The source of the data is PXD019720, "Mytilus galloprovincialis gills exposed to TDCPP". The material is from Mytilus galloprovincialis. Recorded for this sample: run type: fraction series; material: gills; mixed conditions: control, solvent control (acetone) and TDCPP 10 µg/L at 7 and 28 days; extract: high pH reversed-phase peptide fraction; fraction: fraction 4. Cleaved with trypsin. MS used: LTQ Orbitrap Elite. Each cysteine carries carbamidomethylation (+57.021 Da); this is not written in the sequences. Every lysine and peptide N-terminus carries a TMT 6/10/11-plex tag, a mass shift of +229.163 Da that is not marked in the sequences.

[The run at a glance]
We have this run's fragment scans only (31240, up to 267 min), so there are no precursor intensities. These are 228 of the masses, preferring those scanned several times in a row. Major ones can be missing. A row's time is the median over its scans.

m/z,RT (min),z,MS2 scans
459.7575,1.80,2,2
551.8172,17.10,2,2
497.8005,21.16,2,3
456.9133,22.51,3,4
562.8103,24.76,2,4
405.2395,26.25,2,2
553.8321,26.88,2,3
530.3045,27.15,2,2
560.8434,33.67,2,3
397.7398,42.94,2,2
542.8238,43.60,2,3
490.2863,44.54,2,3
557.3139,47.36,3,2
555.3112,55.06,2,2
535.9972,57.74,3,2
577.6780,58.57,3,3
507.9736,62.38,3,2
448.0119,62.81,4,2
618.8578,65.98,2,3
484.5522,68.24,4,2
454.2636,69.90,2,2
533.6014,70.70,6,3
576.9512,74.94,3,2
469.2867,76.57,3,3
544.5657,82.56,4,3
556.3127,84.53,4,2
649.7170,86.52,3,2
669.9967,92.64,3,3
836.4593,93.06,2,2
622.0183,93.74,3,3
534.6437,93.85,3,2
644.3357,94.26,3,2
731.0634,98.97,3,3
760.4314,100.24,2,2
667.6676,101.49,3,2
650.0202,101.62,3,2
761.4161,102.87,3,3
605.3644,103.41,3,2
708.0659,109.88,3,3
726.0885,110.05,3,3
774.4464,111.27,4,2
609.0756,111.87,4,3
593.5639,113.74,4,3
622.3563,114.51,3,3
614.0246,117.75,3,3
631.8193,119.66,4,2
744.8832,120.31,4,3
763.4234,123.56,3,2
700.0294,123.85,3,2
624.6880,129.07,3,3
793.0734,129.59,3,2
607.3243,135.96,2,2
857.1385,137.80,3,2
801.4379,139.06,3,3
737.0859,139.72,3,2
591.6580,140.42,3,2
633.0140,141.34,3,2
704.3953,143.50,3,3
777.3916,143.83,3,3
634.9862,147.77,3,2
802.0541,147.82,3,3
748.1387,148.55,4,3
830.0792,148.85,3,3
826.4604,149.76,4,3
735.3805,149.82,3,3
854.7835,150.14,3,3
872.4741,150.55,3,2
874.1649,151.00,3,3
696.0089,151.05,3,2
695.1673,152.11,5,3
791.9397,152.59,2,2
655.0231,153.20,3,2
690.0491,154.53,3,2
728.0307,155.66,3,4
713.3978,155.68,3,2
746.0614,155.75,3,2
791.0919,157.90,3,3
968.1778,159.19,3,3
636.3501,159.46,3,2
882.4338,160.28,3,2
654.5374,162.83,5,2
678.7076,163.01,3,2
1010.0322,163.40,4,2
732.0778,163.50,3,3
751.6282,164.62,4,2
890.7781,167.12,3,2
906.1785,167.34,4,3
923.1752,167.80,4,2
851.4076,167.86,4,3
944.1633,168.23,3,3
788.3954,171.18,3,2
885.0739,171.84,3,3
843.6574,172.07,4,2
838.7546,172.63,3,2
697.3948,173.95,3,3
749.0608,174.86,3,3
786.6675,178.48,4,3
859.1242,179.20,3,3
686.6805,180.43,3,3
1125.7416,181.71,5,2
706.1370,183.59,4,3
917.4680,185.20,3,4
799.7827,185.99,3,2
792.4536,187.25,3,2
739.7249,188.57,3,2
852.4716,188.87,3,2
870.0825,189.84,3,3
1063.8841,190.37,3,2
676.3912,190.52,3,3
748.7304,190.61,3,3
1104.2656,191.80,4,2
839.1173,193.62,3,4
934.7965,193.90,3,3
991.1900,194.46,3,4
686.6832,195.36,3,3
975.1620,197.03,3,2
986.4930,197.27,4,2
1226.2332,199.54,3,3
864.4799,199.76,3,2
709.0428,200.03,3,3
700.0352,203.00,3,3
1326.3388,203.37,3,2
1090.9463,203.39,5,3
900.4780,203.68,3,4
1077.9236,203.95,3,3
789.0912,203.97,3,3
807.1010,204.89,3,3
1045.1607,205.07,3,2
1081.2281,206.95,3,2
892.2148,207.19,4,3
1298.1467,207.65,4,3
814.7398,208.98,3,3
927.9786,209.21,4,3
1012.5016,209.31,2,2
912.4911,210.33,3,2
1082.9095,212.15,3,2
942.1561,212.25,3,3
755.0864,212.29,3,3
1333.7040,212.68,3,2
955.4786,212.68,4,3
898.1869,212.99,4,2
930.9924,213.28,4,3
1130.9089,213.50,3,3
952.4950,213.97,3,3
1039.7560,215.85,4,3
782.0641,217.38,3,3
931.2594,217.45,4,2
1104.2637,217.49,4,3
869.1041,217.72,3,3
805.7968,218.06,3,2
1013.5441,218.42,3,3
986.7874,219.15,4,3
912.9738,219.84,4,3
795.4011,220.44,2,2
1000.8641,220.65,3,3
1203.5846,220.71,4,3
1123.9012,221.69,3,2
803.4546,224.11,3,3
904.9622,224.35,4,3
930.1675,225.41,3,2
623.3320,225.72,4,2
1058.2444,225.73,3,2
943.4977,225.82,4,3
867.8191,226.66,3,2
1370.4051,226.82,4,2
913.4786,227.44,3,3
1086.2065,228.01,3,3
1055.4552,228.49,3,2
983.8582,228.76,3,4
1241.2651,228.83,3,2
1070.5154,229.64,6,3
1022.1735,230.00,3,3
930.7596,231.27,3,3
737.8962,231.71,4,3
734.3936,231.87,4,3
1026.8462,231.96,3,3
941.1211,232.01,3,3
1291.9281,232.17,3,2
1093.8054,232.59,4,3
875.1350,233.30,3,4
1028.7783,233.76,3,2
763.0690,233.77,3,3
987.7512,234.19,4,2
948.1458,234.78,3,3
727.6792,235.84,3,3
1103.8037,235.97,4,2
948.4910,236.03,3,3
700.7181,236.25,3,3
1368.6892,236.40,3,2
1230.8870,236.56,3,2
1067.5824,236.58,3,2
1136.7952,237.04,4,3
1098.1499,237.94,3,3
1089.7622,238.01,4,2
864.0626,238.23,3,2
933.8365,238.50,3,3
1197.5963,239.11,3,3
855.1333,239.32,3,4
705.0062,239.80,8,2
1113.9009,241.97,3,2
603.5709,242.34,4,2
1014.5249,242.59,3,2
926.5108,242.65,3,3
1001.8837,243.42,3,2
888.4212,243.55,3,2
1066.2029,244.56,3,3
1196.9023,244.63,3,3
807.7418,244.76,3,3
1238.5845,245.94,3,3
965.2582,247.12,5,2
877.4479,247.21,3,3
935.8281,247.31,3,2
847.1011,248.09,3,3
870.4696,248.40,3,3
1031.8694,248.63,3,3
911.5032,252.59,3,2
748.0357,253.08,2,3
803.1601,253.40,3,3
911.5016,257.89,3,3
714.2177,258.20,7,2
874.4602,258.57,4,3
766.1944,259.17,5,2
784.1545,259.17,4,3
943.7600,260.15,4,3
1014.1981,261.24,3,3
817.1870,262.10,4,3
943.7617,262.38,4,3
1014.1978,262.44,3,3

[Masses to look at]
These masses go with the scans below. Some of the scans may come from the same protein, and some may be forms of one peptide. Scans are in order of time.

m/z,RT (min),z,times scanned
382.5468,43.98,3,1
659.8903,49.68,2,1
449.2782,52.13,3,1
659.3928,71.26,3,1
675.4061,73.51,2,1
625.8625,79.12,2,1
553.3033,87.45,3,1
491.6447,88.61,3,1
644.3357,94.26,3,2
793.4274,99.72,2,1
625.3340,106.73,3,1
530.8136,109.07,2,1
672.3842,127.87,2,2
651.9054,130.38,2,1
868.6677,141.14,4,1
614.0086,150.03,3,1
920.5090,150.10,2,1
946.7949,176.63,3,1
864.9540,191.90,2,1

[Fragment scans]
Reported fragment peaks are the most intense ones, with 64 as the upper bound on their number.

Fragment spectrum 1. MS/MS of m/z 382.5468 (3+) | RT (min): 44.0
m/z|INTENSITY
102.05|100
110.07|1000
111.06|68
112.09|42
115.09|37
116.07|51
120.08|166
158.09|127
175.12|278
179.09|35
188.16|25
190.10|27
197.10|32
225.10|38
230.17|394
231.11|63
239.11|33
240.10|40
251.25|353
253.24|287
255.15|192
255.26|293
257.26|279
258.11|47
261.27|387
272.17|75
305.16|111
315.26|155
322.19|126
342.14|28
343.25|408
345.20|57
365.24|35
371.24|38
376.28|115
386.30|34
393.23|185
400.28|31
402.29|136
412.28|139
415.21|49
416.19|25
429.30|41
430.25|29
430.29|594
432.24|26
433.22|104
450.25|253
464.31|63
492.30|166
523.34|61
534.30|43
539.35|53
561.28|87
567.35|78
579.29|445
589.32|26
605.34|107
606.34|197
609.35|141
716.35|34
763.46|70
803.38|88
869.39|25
Fragment ions: 175.12 -> y1 +R, 322.19 -> y2 +F, 450.25 -> y3 +Q, 579.29 -> y4 +E, 716.35 -> y5 +H, 803.38 -> y6 +S, 343.25 -> b1 +L, 430.29 -> b2 +S, 567.35 -> b3 +H, 158.09 -> y1-NH3, 305.16 -> y2-NH3, 432.24 -> y3-H2O, 433.22 -> y3-NH3, 561.28 -> y4-H2O, 412.28 -> b2-H2O, 315.26 -> a1, 402.29 -> a2, 539.35 -> a3, 197.10 -> internal SH-CO, 225.10 -> internal SH, 240.10 -> internal EQ-H2O, 258.11 -> internal EQ, 102.05 -> imm E, 110.07 -> imm H, 112.09 -> imm R-NH3, 120.08 -> imm F, 230.17 -> intact tag
Putative peptide: LSHEQFR, probability 99%

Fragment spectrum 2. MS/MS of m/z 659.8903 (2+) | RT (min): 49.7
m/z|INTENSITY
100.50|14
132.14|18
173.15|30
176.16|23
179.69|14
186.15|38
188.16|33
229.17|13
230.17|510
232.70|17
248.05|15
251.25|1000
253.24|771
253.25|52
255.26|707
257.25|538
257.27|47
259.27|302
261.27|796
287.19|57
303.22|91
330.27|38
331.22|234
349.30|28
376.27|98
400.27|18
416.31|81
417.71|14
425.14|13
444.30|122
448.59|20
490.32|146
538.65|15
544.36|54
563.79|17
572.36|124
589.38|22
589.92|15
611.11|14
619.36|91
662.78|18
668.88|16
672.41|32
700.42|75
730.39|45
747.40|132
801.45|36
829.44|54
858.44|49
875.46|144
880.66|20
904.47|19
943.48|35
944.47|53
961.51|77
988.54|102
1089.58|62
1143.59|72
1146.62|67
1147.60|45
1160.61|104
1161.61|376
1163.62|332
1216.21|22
Fragment ions: 376.27 -> y1 +K, 490.32 -> y2 +N, 619.36 -> y3 +E, 331.22 -> b1 +T, 444.30 -> b2 +I, 572.36 -> b3 +Q, 700.42 -> b4 +Q, 730.39 -> y4-NH3, 303.22 -> a1, 416.31 -> a2, 544.36 -> a3, 230.17 -> intact tag
Putative peptide: TIQQENK, probability 90%

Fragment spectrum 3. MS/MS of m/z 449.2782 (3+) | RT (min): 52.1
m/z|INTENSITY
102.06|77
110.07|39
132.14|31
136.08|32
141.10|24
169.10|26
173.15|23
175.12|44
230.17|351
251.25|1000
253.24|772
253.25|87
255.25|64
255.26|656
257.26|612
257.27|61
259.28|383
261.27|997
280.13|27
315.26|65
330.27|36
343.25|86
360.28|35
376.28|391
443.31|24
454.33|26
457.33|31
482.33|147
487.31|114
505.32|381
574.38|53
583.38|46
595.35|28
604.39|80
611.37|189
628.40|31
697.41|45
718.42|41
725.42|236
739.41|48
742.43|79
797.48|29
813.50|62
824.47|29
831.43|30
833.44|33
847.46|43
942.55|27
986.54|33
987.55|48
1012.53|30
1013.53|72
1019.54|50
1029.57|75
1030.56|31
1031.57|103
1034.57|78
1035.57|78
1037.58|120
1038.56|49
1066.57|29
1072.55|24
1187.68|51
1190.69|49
Fragment ions: 376.28 -> y1 +K, 505.32 -> y2 +E, 604.39 -> y3 +V, 718.42 -> y4 +N, 847.46 -> y5 +E, 343.25 -> b1 +I, 628.40 -> b3 +RE, 742.43 -> b4 +N, 487.31 -> y2-H2O, 986.54 -> y6-NH3, 482.33 -> b2-NH3, 611.37 -> b3-NH3, 725.42 -> b4-NH3, 824.47 -> b5-NH3, 315.26 -> a1, 102.06 -> imm E, 230.17 -> intact tag
Putative peptide: IRENVEK, probability 95%

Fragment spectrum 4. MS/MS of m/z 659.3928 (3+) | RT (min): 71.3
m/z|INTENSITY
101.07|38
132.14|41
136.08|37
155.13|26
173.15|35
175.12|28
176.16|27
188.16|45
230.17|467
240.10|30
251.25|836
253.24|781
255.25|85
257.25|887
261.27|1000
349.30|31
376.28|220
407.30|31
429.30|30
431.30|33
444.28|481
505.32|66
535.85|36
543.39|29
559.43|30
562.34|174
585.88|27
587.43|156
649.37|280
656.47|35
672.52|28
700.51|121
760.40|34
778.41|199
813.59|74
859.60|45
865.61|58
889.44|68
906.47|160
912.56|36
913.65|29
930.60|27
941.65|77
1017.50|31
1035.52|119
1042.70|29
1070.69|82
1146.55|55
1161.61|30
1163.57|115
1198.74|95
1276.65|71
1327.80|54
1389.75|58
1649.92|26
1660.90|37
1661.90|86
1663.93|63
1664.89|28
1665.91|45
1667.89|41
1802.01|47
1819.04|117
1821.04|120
Fragment ions: 376.28 -> y1 +K, 505.32 -> y2 +E, 562.34 -> y3 +G, 649.37 -> y4 +S, 778.41 -> y5 +E, 906.47 -> y6 +Q, 1035.52 -> y7 +E, 1163.57 -> y8 +Q, 1276.65 -> y9 +I, 1389.75 -> y10 +I, 587.43 -> b1 +K, 700.51 -> b2 +I, 813.59 -> b3 +I, 407.30 -> b3++, 941.65 -> b4 +Q, 1070.69 -> b5 +E, 535.85 -> b5++, 1198.74 -> b6 +Q, 1327.80 -> b7 +E, 760.40 -> y5-H2O, 889.44 -> y6-NH3, 1017.50 -> y7-H2O, 1146.55 -> y8-NH3, 559.43 -> a1, 672.52 -> a2, 913.65 -> a4, 1042.70 -> a5, 101.07 -> imm Q, 230.17 -> intact tag
Putative peptide: KIIQEQESGEK, probability 99%

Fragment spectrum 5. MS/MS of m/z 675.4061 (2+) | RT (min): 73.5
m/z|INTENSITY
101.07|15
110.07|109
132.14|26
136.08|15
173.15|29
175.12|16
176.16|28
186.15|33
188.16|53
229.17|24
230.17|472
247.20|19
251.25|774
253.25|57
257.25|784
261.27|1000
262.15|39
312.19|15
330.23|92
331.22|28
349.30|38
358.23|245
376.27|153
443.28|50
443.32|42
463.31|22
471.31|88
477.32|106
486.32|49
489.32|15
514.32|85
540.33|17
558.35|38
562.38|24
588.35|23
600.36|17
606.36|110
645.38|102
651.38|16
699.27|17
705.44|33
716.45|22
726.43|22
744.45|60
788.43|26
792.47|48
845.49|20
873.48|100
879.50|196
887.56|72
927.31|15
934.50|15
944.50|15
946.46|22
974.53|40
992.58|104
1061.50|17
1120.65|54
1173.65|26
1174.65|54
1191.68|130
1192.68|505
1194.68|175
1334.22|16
Fragment ions: 376.27 -> y1 +K, 477.32 -> y2 +T, 606.36 -> y3 +E, 705.44 -> y4 +V, 792.47 -> y5 +S, 879.50 -> y6 +S, 992.58 -> y7 +I, 358.23 -> b1 +Q, 471.31 -> b2 +I, 558.35 -> b3 +S, 645.38 -> b4 +S, 744.45 -> b5 +V, 873.48 -> b6 +E, 974.53 -> b7 +T, 588.35 -> y3-H2O, 540.33 -> b3-H2O, 726.43 -> b5-H2O, 330.23 -> a1, 443.32 -> a2, 716.45 -> a5, 845.49 -> a6, 101.07 -> imm Q, 230.17 -> intact tag
Putative peptide: QISSVETK, probability 99%

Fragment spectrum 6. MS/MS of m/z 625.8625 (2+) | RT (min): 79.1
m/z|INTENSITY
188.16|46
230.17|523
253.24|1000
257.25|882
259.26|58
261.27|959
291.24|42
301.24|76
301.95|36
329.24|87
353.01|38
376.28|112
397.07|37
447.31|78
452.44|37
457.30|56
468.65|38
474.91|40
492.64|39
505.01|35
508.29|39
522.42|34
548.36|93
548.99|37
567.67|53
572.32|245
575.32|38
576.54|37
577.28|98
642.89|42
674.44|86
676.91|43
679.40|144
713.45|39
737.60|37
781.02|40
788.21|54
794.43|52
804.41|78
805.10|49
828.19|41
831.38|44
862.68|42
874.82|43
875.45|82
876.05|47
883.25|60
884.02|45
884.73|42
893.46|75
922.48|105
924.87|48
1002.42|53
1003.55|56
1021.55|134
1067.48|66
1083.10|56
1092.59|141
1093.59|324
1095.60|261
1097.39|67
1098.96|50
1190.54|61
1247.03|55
Fragment ions: 376.28 -> y1 +K, 447.31 -> y2 +A, 548.36 -> y3 +T, 679.40 -> y4 +M, 794.43 -> y5 +D, 922.48 -> y6 +Q, 329.24 -> b1 +V, 457.30 -> b2 +Q, 572.32 -> b3 +D, 804.41 -> b5 +MT, 875.45 -> b6 +A, 301.24 -> a1, 230.17 -> intact tag
Putative peptide: VQDMTAK, probability 99%

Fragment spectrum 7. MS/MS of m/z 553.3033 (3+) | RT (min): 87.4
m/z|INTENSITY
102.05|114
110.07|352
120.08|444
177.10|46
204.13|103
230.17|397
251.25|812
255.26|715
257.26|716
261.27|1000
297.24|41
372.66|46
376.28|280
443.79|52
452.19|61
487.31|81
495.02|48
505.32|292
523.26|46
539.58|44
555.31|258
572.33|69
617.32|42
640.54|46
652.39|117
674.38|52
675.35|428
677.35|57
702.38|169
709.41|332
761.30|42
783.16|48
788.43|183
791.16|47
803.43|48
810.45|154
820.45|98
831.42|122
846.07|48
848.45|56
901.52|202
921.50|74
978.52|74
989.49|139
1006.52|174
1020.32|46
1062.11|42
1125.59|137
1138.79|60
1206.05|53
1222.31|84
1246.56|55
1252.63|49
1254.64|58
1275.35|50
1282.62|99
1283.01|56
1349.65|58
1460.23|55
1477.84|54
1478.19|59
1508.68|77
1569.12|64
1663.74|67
Fragment ions: 376.28 -> y1 +K, 505.32 -> y2 +E, 652.39 -> y3 +F, 709.41 -> y4 +G, 810.45 -> y5 +T, 572.33 -> b3 +RGE, 848.45 -> b5 +FE, 1006.52 -> b7 +TG, 1282.62 -> b9 +FE, 487.31 -> y2-H2O, 555.31 -> b3-NH3, 702.38 -> b4-NH3, 831.42 -> b5-NH3, 989.49 -> b7-NH3, 820.45 -> a5, 978.52 -> a7, 1254.64 -> a9, 102.05 -> imm E, 120.08 -> imm F, 230.17 -> intact tag
Putative peptide: RGEFETGFEK, probability 99%

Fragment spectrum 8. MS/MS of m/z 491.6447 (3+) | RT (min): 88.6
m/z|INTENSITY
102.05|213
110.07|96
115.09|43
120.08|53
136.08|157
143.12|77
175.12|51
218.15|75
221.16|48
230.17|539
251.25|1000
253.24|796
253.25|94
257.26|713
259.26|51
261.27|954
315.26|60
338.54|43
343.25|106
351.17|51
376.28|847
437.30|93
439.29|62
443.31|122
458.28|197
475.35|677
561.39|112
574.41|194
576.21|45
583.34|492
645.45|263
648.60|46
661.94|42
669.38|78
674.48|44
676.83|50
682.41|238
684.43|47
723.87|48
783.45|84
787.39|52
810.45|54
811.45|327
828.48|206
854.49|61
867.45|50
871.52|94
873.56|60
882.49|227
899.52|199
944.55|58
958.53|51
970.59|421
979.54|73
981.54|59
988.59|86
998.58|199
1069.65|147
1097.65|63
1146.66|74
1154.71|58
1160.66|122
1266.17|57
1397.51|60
Fragment ions: 376.28 -> y1 +K, 475.35 -> y2 +V, 574.41 -> y3 +V, 645.45 -> y4 +A, 873.56 -> y6 +VE, 988.59 -> y7 +D, 828.48 -> b5, 899.52 -> b6 +A, 998.58 -> b7 +V, 1097.65 -> b8 +V, 583.34 -> b3-NH3, 682.41 -> b4-NH3, 811.45 -> b5-NH3, 882.49 -> b6-NH3, 871.52 -> a6, 970.59 -> a7, 1069.65 -> a8, 102.05 -> imm E, 230.17 -> intact tag
Putative peptide: VRDVEAVVK, probability 99%

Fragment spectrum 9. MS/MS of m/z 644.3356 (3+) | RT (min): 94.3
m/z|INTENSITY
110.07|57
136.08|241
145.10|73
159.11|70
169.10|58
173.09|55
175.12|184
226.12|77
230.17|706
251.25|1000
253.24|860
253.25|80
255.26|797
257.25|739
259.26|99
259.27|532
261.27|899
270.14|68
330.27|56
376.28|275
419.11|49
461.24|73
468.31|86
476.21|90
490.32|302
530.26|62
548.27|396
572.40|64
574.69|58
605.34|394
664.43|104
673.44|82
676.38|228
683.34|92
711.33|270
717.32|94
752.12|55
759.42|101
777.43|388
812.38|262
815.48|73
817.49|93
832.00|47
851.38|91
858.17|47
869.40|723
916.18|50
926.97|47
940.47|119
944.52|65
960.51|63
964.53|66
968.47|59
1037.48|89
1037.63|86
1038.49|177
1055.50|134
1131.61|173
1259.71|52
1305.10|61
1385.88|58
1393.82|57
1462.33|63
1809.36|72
Fragment ions: 376.28 -> y1 +K, 490.32 -> y2 +N, 605.34 -> y3 +D, 676.38 -> y4 +A, 777.43 -> y5 +T, 461.24 -> b2 +AC, 548.27 -> b3 +S, 711.33 -> b4 +Y, 812.38 -> b5 +T, 869.40 -> b6 +G, 968.47 -> b7 +V, 1055.50 -> b8 +S, 759.42 -> y5-H2O, 530.26 -> b3-H2O, 1037.48 -> b8-H2O, 683.34 -> a4, 940.47 -> a7, 136.08 -> imm Y, 230.17 -> intact tag
Putative peptide: ACSYTGVSVTADNK, probability 99%

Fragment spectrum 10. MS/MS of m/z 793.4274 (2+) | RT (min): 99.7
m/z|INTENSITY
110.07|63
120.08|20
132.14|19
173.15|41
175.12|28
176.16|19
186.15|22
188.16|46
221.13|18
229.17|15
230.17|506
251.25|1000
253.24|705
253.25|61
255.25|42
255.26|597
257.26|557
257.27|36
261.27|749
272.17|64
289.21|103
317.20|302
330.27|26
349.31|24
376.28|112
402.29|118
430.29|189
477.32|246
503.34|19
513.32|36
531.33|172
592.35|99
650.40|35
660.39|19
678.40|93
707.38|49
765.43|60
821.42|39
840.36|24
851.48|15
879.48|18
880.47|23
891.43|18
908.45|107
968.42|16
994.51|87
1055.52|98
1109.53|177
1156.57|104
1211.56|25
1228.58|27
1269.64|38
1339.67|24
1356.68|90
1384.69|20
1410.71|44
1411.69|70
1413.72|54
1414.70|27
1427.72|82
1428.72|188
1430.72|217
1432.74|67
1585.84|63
Fragment ions: 376.28 -> y1 +K, 477.32 -> y2 +T, 592.35 -> y3 +D, 707.38 -> y4 +D, 821.42 -> y5 +N, 908.45 -> y6 +S, 1055.52 -> y7 +F, 1156.57 -> y8 +T, 317.20 -> b1 +S, 430.29 -> b2 +I, 531.33 -> b3 +T, 678.40 -> b4 +F, 765.43 -> b5 +S, 879.48 -> b6 +N, 994.51 -> b7 +D, 1109.53 -> b8 +D, 891.43 -> y6-NH3, 513.32 -> b3-H2O, 660.39 -> b4-H2O, 289.21 -> a1, 402.29 -> a2, 503.34 -> a3, 650.40 -> a4, 851.48 -> a6, 1585.84 -> parent, 120.08 -> imm F, 230.17 -> intact tag
Putative peptide: SITFSNDDTK, probability 99%

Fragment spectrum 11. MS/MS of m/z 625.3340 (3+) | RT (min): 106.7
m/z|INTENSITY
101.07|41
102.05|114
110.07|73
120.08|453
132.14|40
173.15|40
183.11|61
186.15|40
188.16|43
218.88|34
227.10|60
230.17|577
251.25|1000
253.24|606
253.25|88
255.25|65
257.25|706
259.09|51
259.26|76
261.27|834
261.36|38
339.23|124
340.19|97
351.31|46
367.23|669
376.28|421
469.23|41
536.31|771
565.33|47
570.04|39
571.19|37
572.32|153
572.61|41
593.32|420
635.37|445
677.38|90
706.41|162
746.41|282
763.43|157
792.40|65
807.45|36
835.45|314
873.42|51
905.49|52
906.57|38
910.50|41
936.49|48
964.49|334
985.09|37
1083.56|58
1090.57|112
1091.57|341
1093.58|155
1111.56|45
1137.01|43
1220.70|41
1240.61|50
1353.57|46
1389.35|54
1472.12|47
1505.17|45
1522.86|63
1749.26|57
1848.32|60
Fragment ions: 376.28 -> y1 +K, 536.31 -> y2 +C, 635.37 -> y3 +V, 763.43 -> y4 +Q, 910.50 -> y5 +F, 367.23 -> b1 +H, 593.32 -> b3 +PE, 706.41 -> b4 +L, 835.45 -> b5 +E, 964.49 -> b6 +E, 1111.56 -> b7 +F, 746.41 -> y4-NH3, 339.23 -> a1, 565.33 -> a3, 936.49 -> a6, 1083.56 -> a7, 227.10 -> internal PE, 259.09 -> internal EE, 340.19 -> internal PEL, 469.23 -> internal PELE, 101.07 -> imm Q, 102.05 -> imm E, 110.07 -> imm H, 120.08 -> imm F, 230.17 -> intact tag
Putative peptide: HPELEEFQVCK, probability 99%

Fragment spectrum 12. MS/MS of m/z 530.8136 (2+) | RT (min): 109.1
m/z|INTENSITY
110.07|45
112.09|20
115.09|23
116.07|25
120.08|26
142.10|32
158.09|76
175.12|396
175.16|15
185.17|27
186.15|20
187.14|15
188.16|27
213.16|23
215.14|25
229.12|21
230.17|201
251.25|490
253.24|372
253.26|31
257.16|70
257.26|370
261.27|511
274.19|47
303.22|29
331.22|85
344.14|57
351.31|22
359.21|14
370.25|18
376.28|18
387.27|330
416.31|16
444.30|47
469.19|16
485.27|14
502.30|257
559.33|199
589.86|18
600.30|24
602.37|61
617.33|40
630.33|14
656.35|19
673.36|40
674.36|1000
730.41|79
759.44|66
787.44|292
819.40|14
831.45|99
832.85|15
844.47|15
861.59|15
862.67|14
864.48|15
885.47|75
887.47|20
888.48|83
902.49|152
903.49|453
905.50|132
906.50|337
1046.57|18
Fragment ions: 175.12 -> y1 +R, 274.19 -> y2 +V, 387.27 -> y3 +L, 502.30 -> y4 +D, 617.33 -> y5 +D, 730.41 -> y6 +L, 331.22 -> b1 +T, 444.30 -> b2 +L, 559.33 -> b3 +D, 674.36 -> b4 +D, 787.44 -> b5 +L, 158.09 -> y1-NH3, 257.16 -> y2-NH3, 370.25 -> y3-NH3, 485.27 -> y4-NH3, 600.30 -> y5-NH3, 656.35 -> b4-H2O, 303.22 -> a1, 416.31 -> a2, 759.44 -> a5, 185.17 -> internal LV-CO, 213.16 -> internal LV, 229.12 -> internal LD, 344.14 -> internal LDD, 112.09 -> imm R-NH3, 230.17 -> intact tag
Putative peptide: TLDDLVR, probability 99%

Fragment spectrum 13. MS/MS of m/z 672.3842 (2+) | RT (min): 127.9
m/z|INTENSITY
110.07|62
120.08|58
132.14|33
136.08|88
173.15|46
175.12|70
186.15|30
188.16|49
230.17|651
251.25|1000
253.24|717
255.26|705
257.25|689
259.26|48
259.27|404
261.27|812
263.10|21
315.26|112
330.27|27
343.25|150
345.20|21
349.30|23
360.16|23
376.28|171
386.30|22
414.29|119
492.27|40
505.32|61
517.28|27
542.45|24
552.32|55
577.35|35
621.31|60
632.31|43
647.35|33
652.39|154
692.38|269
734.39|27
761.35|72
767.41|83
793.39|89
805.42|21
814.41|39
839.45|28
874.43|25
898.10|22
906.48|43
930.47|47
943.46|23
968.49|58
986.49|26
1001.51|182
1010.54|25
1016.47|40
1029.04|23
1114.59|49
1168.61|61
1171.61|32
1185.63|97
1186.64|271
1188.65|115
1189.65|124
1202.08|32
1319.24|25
Fragment ions: 376.28 -> y1 +K, 505.32 -> y2 +E, 652.39 -> y3 +F, 767.41 -> y4 +D, 930.47 -> y5 +Y, 1001.51 -> y6 +A, 343.25 -> b1 +L, 414.29 -> b2 +A, 577.35 -> b3 +Y, 692.38 -> b4 +D, 839.45 -> b5 +F, 968.49 -> b6 +E, 315.26 -> a1, 386.30 -> a2, 120.08 -> imm F, 136.08 -> imm Y, 230.17 -> intact tag
Putative peptide: LAYDFEK, probability 99%

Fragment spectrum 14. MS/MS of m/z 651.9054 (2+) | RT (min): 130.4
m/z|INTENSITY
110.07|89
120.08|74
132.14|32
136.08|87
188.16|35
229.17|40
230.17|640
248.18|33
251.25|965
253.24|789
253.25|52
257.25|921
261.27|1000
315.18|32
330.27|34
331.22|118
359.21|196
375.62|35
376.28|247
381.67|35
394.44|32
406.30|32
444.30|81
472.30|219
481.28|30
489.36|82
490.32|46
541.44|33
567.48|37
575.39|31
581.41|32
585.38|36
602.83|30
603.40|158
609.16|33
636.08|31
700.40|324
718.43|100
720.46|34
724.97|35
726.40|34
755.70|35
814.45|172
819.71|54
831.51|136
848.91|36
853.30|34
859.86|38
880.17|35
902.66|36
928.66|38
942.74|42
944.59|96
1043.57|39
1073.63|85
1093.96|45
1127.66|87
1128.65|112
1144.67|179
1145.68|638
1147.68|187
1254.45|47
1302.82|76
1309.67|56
Fragment ions: 376.28 -> y1 +K, 489.36 -> y2 +L, 603.40 -> y3 +N, 718.43 -> y4 +D, 831.51 -> y5 +L, 944.59 -> y6 +L, 359.21 -> b1 +E, 472.30 -> b2 +L, 585.38 -> b3 +L, 700.40 -> b4 +D, 814.45 -> b5 +N, 331.22 -> a1, 444.30 -> a2, 230.17 -> intact tag
Putative peptide: ELLDNLK, probability 95%

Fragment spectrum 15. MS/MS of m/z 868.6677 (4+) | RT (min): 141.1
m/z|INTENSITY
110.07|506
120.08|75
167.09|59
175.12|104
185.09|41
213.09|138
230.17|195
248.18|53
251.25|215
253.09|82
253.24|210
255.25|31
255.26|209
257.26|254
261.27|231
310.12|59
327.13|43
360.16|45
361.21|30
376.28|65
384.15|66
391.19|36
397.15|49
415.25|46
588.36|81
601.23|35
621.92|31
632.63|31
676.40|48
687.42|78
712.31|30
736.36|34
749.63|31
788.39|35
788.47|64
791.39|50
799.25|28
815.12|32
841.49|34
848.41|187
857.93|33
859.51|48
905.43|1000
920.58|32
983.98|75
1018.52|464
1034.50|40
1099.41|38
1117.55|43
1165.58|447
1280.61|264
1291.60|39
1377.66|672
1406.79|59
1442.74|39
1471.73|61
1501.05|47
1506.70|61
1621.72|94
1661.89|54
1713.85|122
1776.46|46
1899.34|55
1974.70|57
Fragment ions: 175.12 -> y1 +R, 391.19 -> y3 +SE, 791.39 -> y7, 848.41 -> y8 +G, 905.43 -> y9 +G, 1018.52 -> y10 +I, 1165.58 -> y11 +F, 1280.61 -> y12 +D, 1377.66 -> y13 +P, 1506.70 -> y14 +E, 1621.72 -> y15 +D, 415.25 -> b2 +GQ, 1713.85 -> b14, 185.09 -> internal PD-CO, 213.09 -> internal PD, 253.09 -> internal HD, 310.12 -> internal GHD, 360.16 -> internal PDF, 397.15 -> internal SGHD, 110.07 -> imm H, 120.08 -> imm F, 230.17 -> intact tag
Putative peptide: GQMWRPEGIGEVSGHDEPDFIGGGTEISER, probability 90%

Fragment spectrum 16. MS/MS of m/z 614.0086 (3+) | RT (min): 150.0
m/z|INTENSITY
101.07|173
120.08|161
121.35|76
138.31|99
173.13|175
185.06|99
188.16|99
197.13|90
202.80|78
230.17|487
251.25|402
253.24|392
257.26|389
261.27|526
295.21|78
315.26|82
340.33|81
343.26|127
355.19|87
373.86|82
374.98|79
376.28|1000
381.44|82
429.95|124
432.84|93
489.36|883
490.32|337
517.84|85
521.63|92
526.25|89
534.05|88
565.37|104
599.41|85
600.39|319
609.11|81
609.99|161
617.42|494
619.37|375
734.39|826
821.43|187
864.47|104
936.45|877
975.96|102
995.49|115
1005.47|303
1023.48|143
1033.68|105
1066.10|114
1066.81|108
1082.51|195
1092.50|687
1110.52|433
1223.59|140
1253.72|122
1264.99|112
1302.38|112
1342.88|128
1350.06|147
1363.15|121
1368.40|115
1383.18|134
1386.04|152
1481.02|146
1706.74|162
Fragment ions: 376.28 -> y1 +K, 489.36 -> y2 +I, 617.42 -> y3 +Q, 343.26 -> b1 +I, 490.32 -> b2 +F, 619.37 -> b3 +E, 734.39 -> b4 +D, 821.43 -> b5 +S, 936.45 -> b6 +D, 1023.48 -> b7 +S, 1110.52 -> b8 +S, 1223.59 -> b9 +L, 600.39 -> y3-NH3, 1005.47 -> b7-H2O, 1092.50 -> b8-H2O, 315.26 -> a1, 995.49 -> a7, 101.07 -> imm Q, 120.08 -> imm F, 230.17 -> intact tag
Putative peptide: IFEDSDSSLQIK, probability 99%

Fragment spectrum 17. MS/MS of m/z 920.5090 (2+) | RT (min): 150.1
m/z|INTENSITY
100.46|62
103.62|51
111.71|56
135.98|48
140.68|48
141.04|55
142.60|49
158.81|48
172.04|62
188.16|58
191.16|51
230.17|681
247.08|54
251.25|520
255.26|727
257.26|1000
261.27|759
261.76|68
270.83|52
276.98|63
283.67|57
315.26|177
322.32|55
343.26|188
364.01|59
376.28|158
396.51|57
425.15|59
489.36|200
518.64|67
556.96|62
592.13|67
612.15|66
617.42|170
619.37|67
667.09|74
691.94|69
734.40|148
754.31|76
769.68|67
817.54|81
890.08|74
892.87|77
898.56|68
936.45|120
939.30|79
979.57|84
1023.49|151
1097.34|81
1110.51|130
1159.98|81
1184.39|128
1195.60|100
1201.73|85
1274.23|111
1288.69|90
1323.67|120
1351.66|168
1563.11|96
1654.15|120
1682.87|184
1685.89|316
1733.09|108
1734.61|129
Same neutral mass as scan 16, in a different charge state and at about the same time. The peaks in common include that scan's b3, b4, b6, b7, b8, y1, y2 and y3.
Fragment ions: 376.28 -> y1 +K, 489.36 -> y2 +I, 617.42 -> y3 +Q, 817.54 -> y5 +SL, 343.26 -> b1 +I, 619.37 -> b3 +FE, 734.40 -> b4 +D, 936.45 -> b6 +SD, 1023.49 -> b7 +S, 1110.51 -> b8 +S, 1351.66 -> b10 +LQ, 315.26 -> a1, 1323.67 -> a10, 230.17 -> intact tag
Putative peptide: IFEDSDSSLQIK, probability 99%

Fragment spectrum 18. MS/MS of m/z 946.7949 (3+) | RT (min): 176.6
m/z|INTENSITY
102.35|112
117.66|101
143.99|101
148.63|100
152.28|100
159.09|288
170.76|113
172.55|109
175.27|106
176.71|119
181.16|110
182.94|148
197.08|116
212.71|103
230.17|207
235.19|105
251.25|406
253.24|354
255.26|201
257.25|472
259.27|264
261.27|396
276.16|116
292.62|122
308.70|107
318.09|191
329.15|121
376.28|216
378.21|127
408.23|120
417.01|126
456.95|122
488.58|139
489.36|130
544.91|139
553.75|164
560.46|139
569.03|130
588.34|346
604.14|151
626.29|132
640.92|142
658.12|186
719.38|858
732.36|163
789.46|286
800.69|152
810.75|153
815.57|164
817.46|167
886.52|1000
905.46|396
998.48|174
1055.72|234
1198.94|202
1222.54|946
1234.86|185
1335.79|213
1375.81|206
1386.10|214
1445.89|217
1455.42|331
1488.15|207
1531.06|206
Fragment ions: 376.28 -> y1 +K, 489.36 -> y2 +L, 789.46 -> y5 +GEN, 886.52 -> y6 +P, 588.34 -> b3 +VMQ, 719.38 -> b4 +M, 905.46 -> b5 +W, 1222.54 -> b8 +SDD, 318.09 -> internal SDD, 159.09 -> imm W, 230.17 -> intact tag
Putative peptide: VMQMWSDDIETDSANPGENLK, probability 90%

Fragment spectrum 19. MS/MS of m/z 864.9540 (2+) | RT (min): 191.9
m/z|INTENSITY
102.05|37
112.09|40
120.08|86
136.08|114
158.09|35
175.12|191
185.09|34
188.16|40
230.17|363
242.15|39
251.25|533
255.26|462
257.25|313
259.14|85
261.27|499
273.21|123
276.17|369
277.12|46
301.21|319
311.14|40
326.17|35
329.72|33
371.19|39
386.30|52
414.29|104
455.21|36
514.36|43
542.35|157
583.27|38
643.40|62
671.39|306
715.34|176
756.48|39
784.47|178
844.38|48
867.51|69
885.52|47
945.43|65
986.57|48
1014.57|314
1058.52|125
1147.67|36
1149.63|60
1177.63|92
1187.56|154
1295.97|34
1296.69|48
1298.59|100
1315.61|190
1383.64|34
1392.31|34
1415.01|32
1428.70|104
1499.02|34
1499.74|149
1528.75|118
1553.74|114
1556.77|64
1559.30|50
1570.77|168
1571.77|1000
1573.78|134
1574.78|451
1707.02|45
Fragment ions: 175.12 -> y1 +R, 276.17 -> y2 +T, 715.34 -> y5 +YFE, 844.38 -> y6 +E, 945.43 -> y7 +T, 1058.52 -> y8 +L, 1187.56 -> y9 +E, 1315.61 -> y10 +Q, 1428.70 -> y11 +L, 301.21 -> b1 +A, 414.29 -> b2 +L, 542.35 -> b3 +Q, 671.39 -> b4 +E, 784.47 -> b5 +L, 885.52 -> b6 +T, 1014.57 -> b7 +E, 1177.63 -> b8 +Y, 158.09 -> y1-NH3, 259.14 -> y2-NH3, 1298.59 -> y10-NH3, 867.51 -> b6-H2O, 273.21 -> a1, 386.30 -> a2, 514.36 -> a3, 643.40 -> a4, 756.48 -> a5, 986.57 -> a7, 1149.63 -> a8, 242.15 -> internal LQ, 277.12 -> internal FE, 311.14 -> internal YF, 371.19 -> internal LQE, 102.05 -> imm E, 112.09 -> imm R-NH3, 120.08 -> imm F, 136.08 -> imm Y, 230.17 -> intact tag
Putative peptide: ALQELTEYFETR, probability 99%

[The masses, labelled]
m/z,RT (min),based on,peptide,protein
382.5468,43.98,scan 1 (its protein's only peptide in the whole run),LSHEQFR,non-specific serine/threonine protein kinase (A0A8B6E3P0) (rests on one peptide)
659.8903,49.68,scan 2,TIQQENK,EML-like second beta-propeller domain-containing protein (A0A8B6GWZ7)
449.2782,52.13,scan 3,IRENVEK,EML-like second beta-propeller domain-containing protein (A0A8B6GWZ7)
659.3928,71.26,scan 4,KIIQEQESGEK,Peptide chain release factor subunit 3 (A0A8B6GPZ6)
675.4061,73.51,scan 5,QISSVETK,Structural maintenance of chromosomes protein (A0A8B6FDQ4)
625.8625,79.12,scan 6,VQDMTAK,EML-like second beta-propeller domain-containing protein (A0A8B6GWZ7)
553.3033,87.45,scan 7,RGEFETGFEK,Peptide chain release factor subunit 3 (A0A8B6GPZ6)
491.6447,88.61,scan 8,VRDVEAVVK,EML-like second beta-propeller domain-containing protein (A0A8B6GWZ7)
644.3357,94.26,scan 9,ACSYTGVSVTADNK,EML-like second beta-propeller domain-containing protein (A0A8B6GWZ7)
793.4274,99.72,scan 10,SITFSNDDTK,EML-like second beta-propeller domain-containing protein (A0A8B6GWZ7)
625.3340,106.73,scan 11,HPELEEFQVCK,NADP-dependent oxidoreductase domain-containing protein (A0A8B6GN13)
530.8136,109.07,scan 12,TLDDLVR,NADP-dependent oxidoreductase domain-containing protein (A0A8B6GN13)
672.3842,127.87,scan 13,LAYDFEK,NADP-dependent oxidoreductase domain-containing protein (A0A8B6GN13)
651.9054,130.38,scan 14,ELLDNLK,Structural maintenance of chromosomes protein (A0A8B6FDQ4)
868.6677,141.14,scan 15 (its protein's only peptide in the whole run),GQMWRPEGIGEVSGHDEPDFIGGGTEISER,Uncharacterized protein (A0A3L5TRI1) (rests on one peptide)
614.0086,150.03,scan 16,IFEDSDSSLQIK,Uncharacterized protein (A0A8B6HEA1)
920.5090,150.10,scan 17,IFEDSDSSLQIK,Uncharacterized protein (A0A8B6HEA1)
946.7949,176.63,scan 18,VMQMWSDDIETDSANPGENLK,Peptide chain release factor subunit 3 (A0A8B6GPZ6)
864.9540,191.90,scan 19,ALQELTEYFETR,EML-like second beta-propeller domain-containing protein (A0A8B6GWZ7)

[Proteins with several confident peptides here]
- Scans 2, 3, 6, 8, 9, 10 and 19: 7 peptides of EML-like second beta-propeller domain-containing protein (MGAL_10B092170B, A0A8B6GWZ7). These scans cover residues 548-557, 578-598, 859-877, 955-961 and 1079-1087 of its 1274 residues.
- Scans 4, 7 and 18: 3 peptides of Peptide chain release factor subunit 3 (MGAL_10B041254, A0A8B6GPZ6). These scans cover residues 146-156, 272-281 and 432-452 of its 586 residues.
- Scans 5 and 14: 2 peptides of Structural maintenance of chromosomes protein (MGAL_10B028162, A0A8B6FDQ4). These scans cover residues 504-510 and 913-920 of its 1248 residues.
- Scans 11, 12 and 13: 3 peptides of NADP-dependent oxidoreductase domain-containing protein (MGAL_10B063621, A0A8B6GN13). These scans cover residues 156-162, 207-217 and 251-257 of its 375 residues.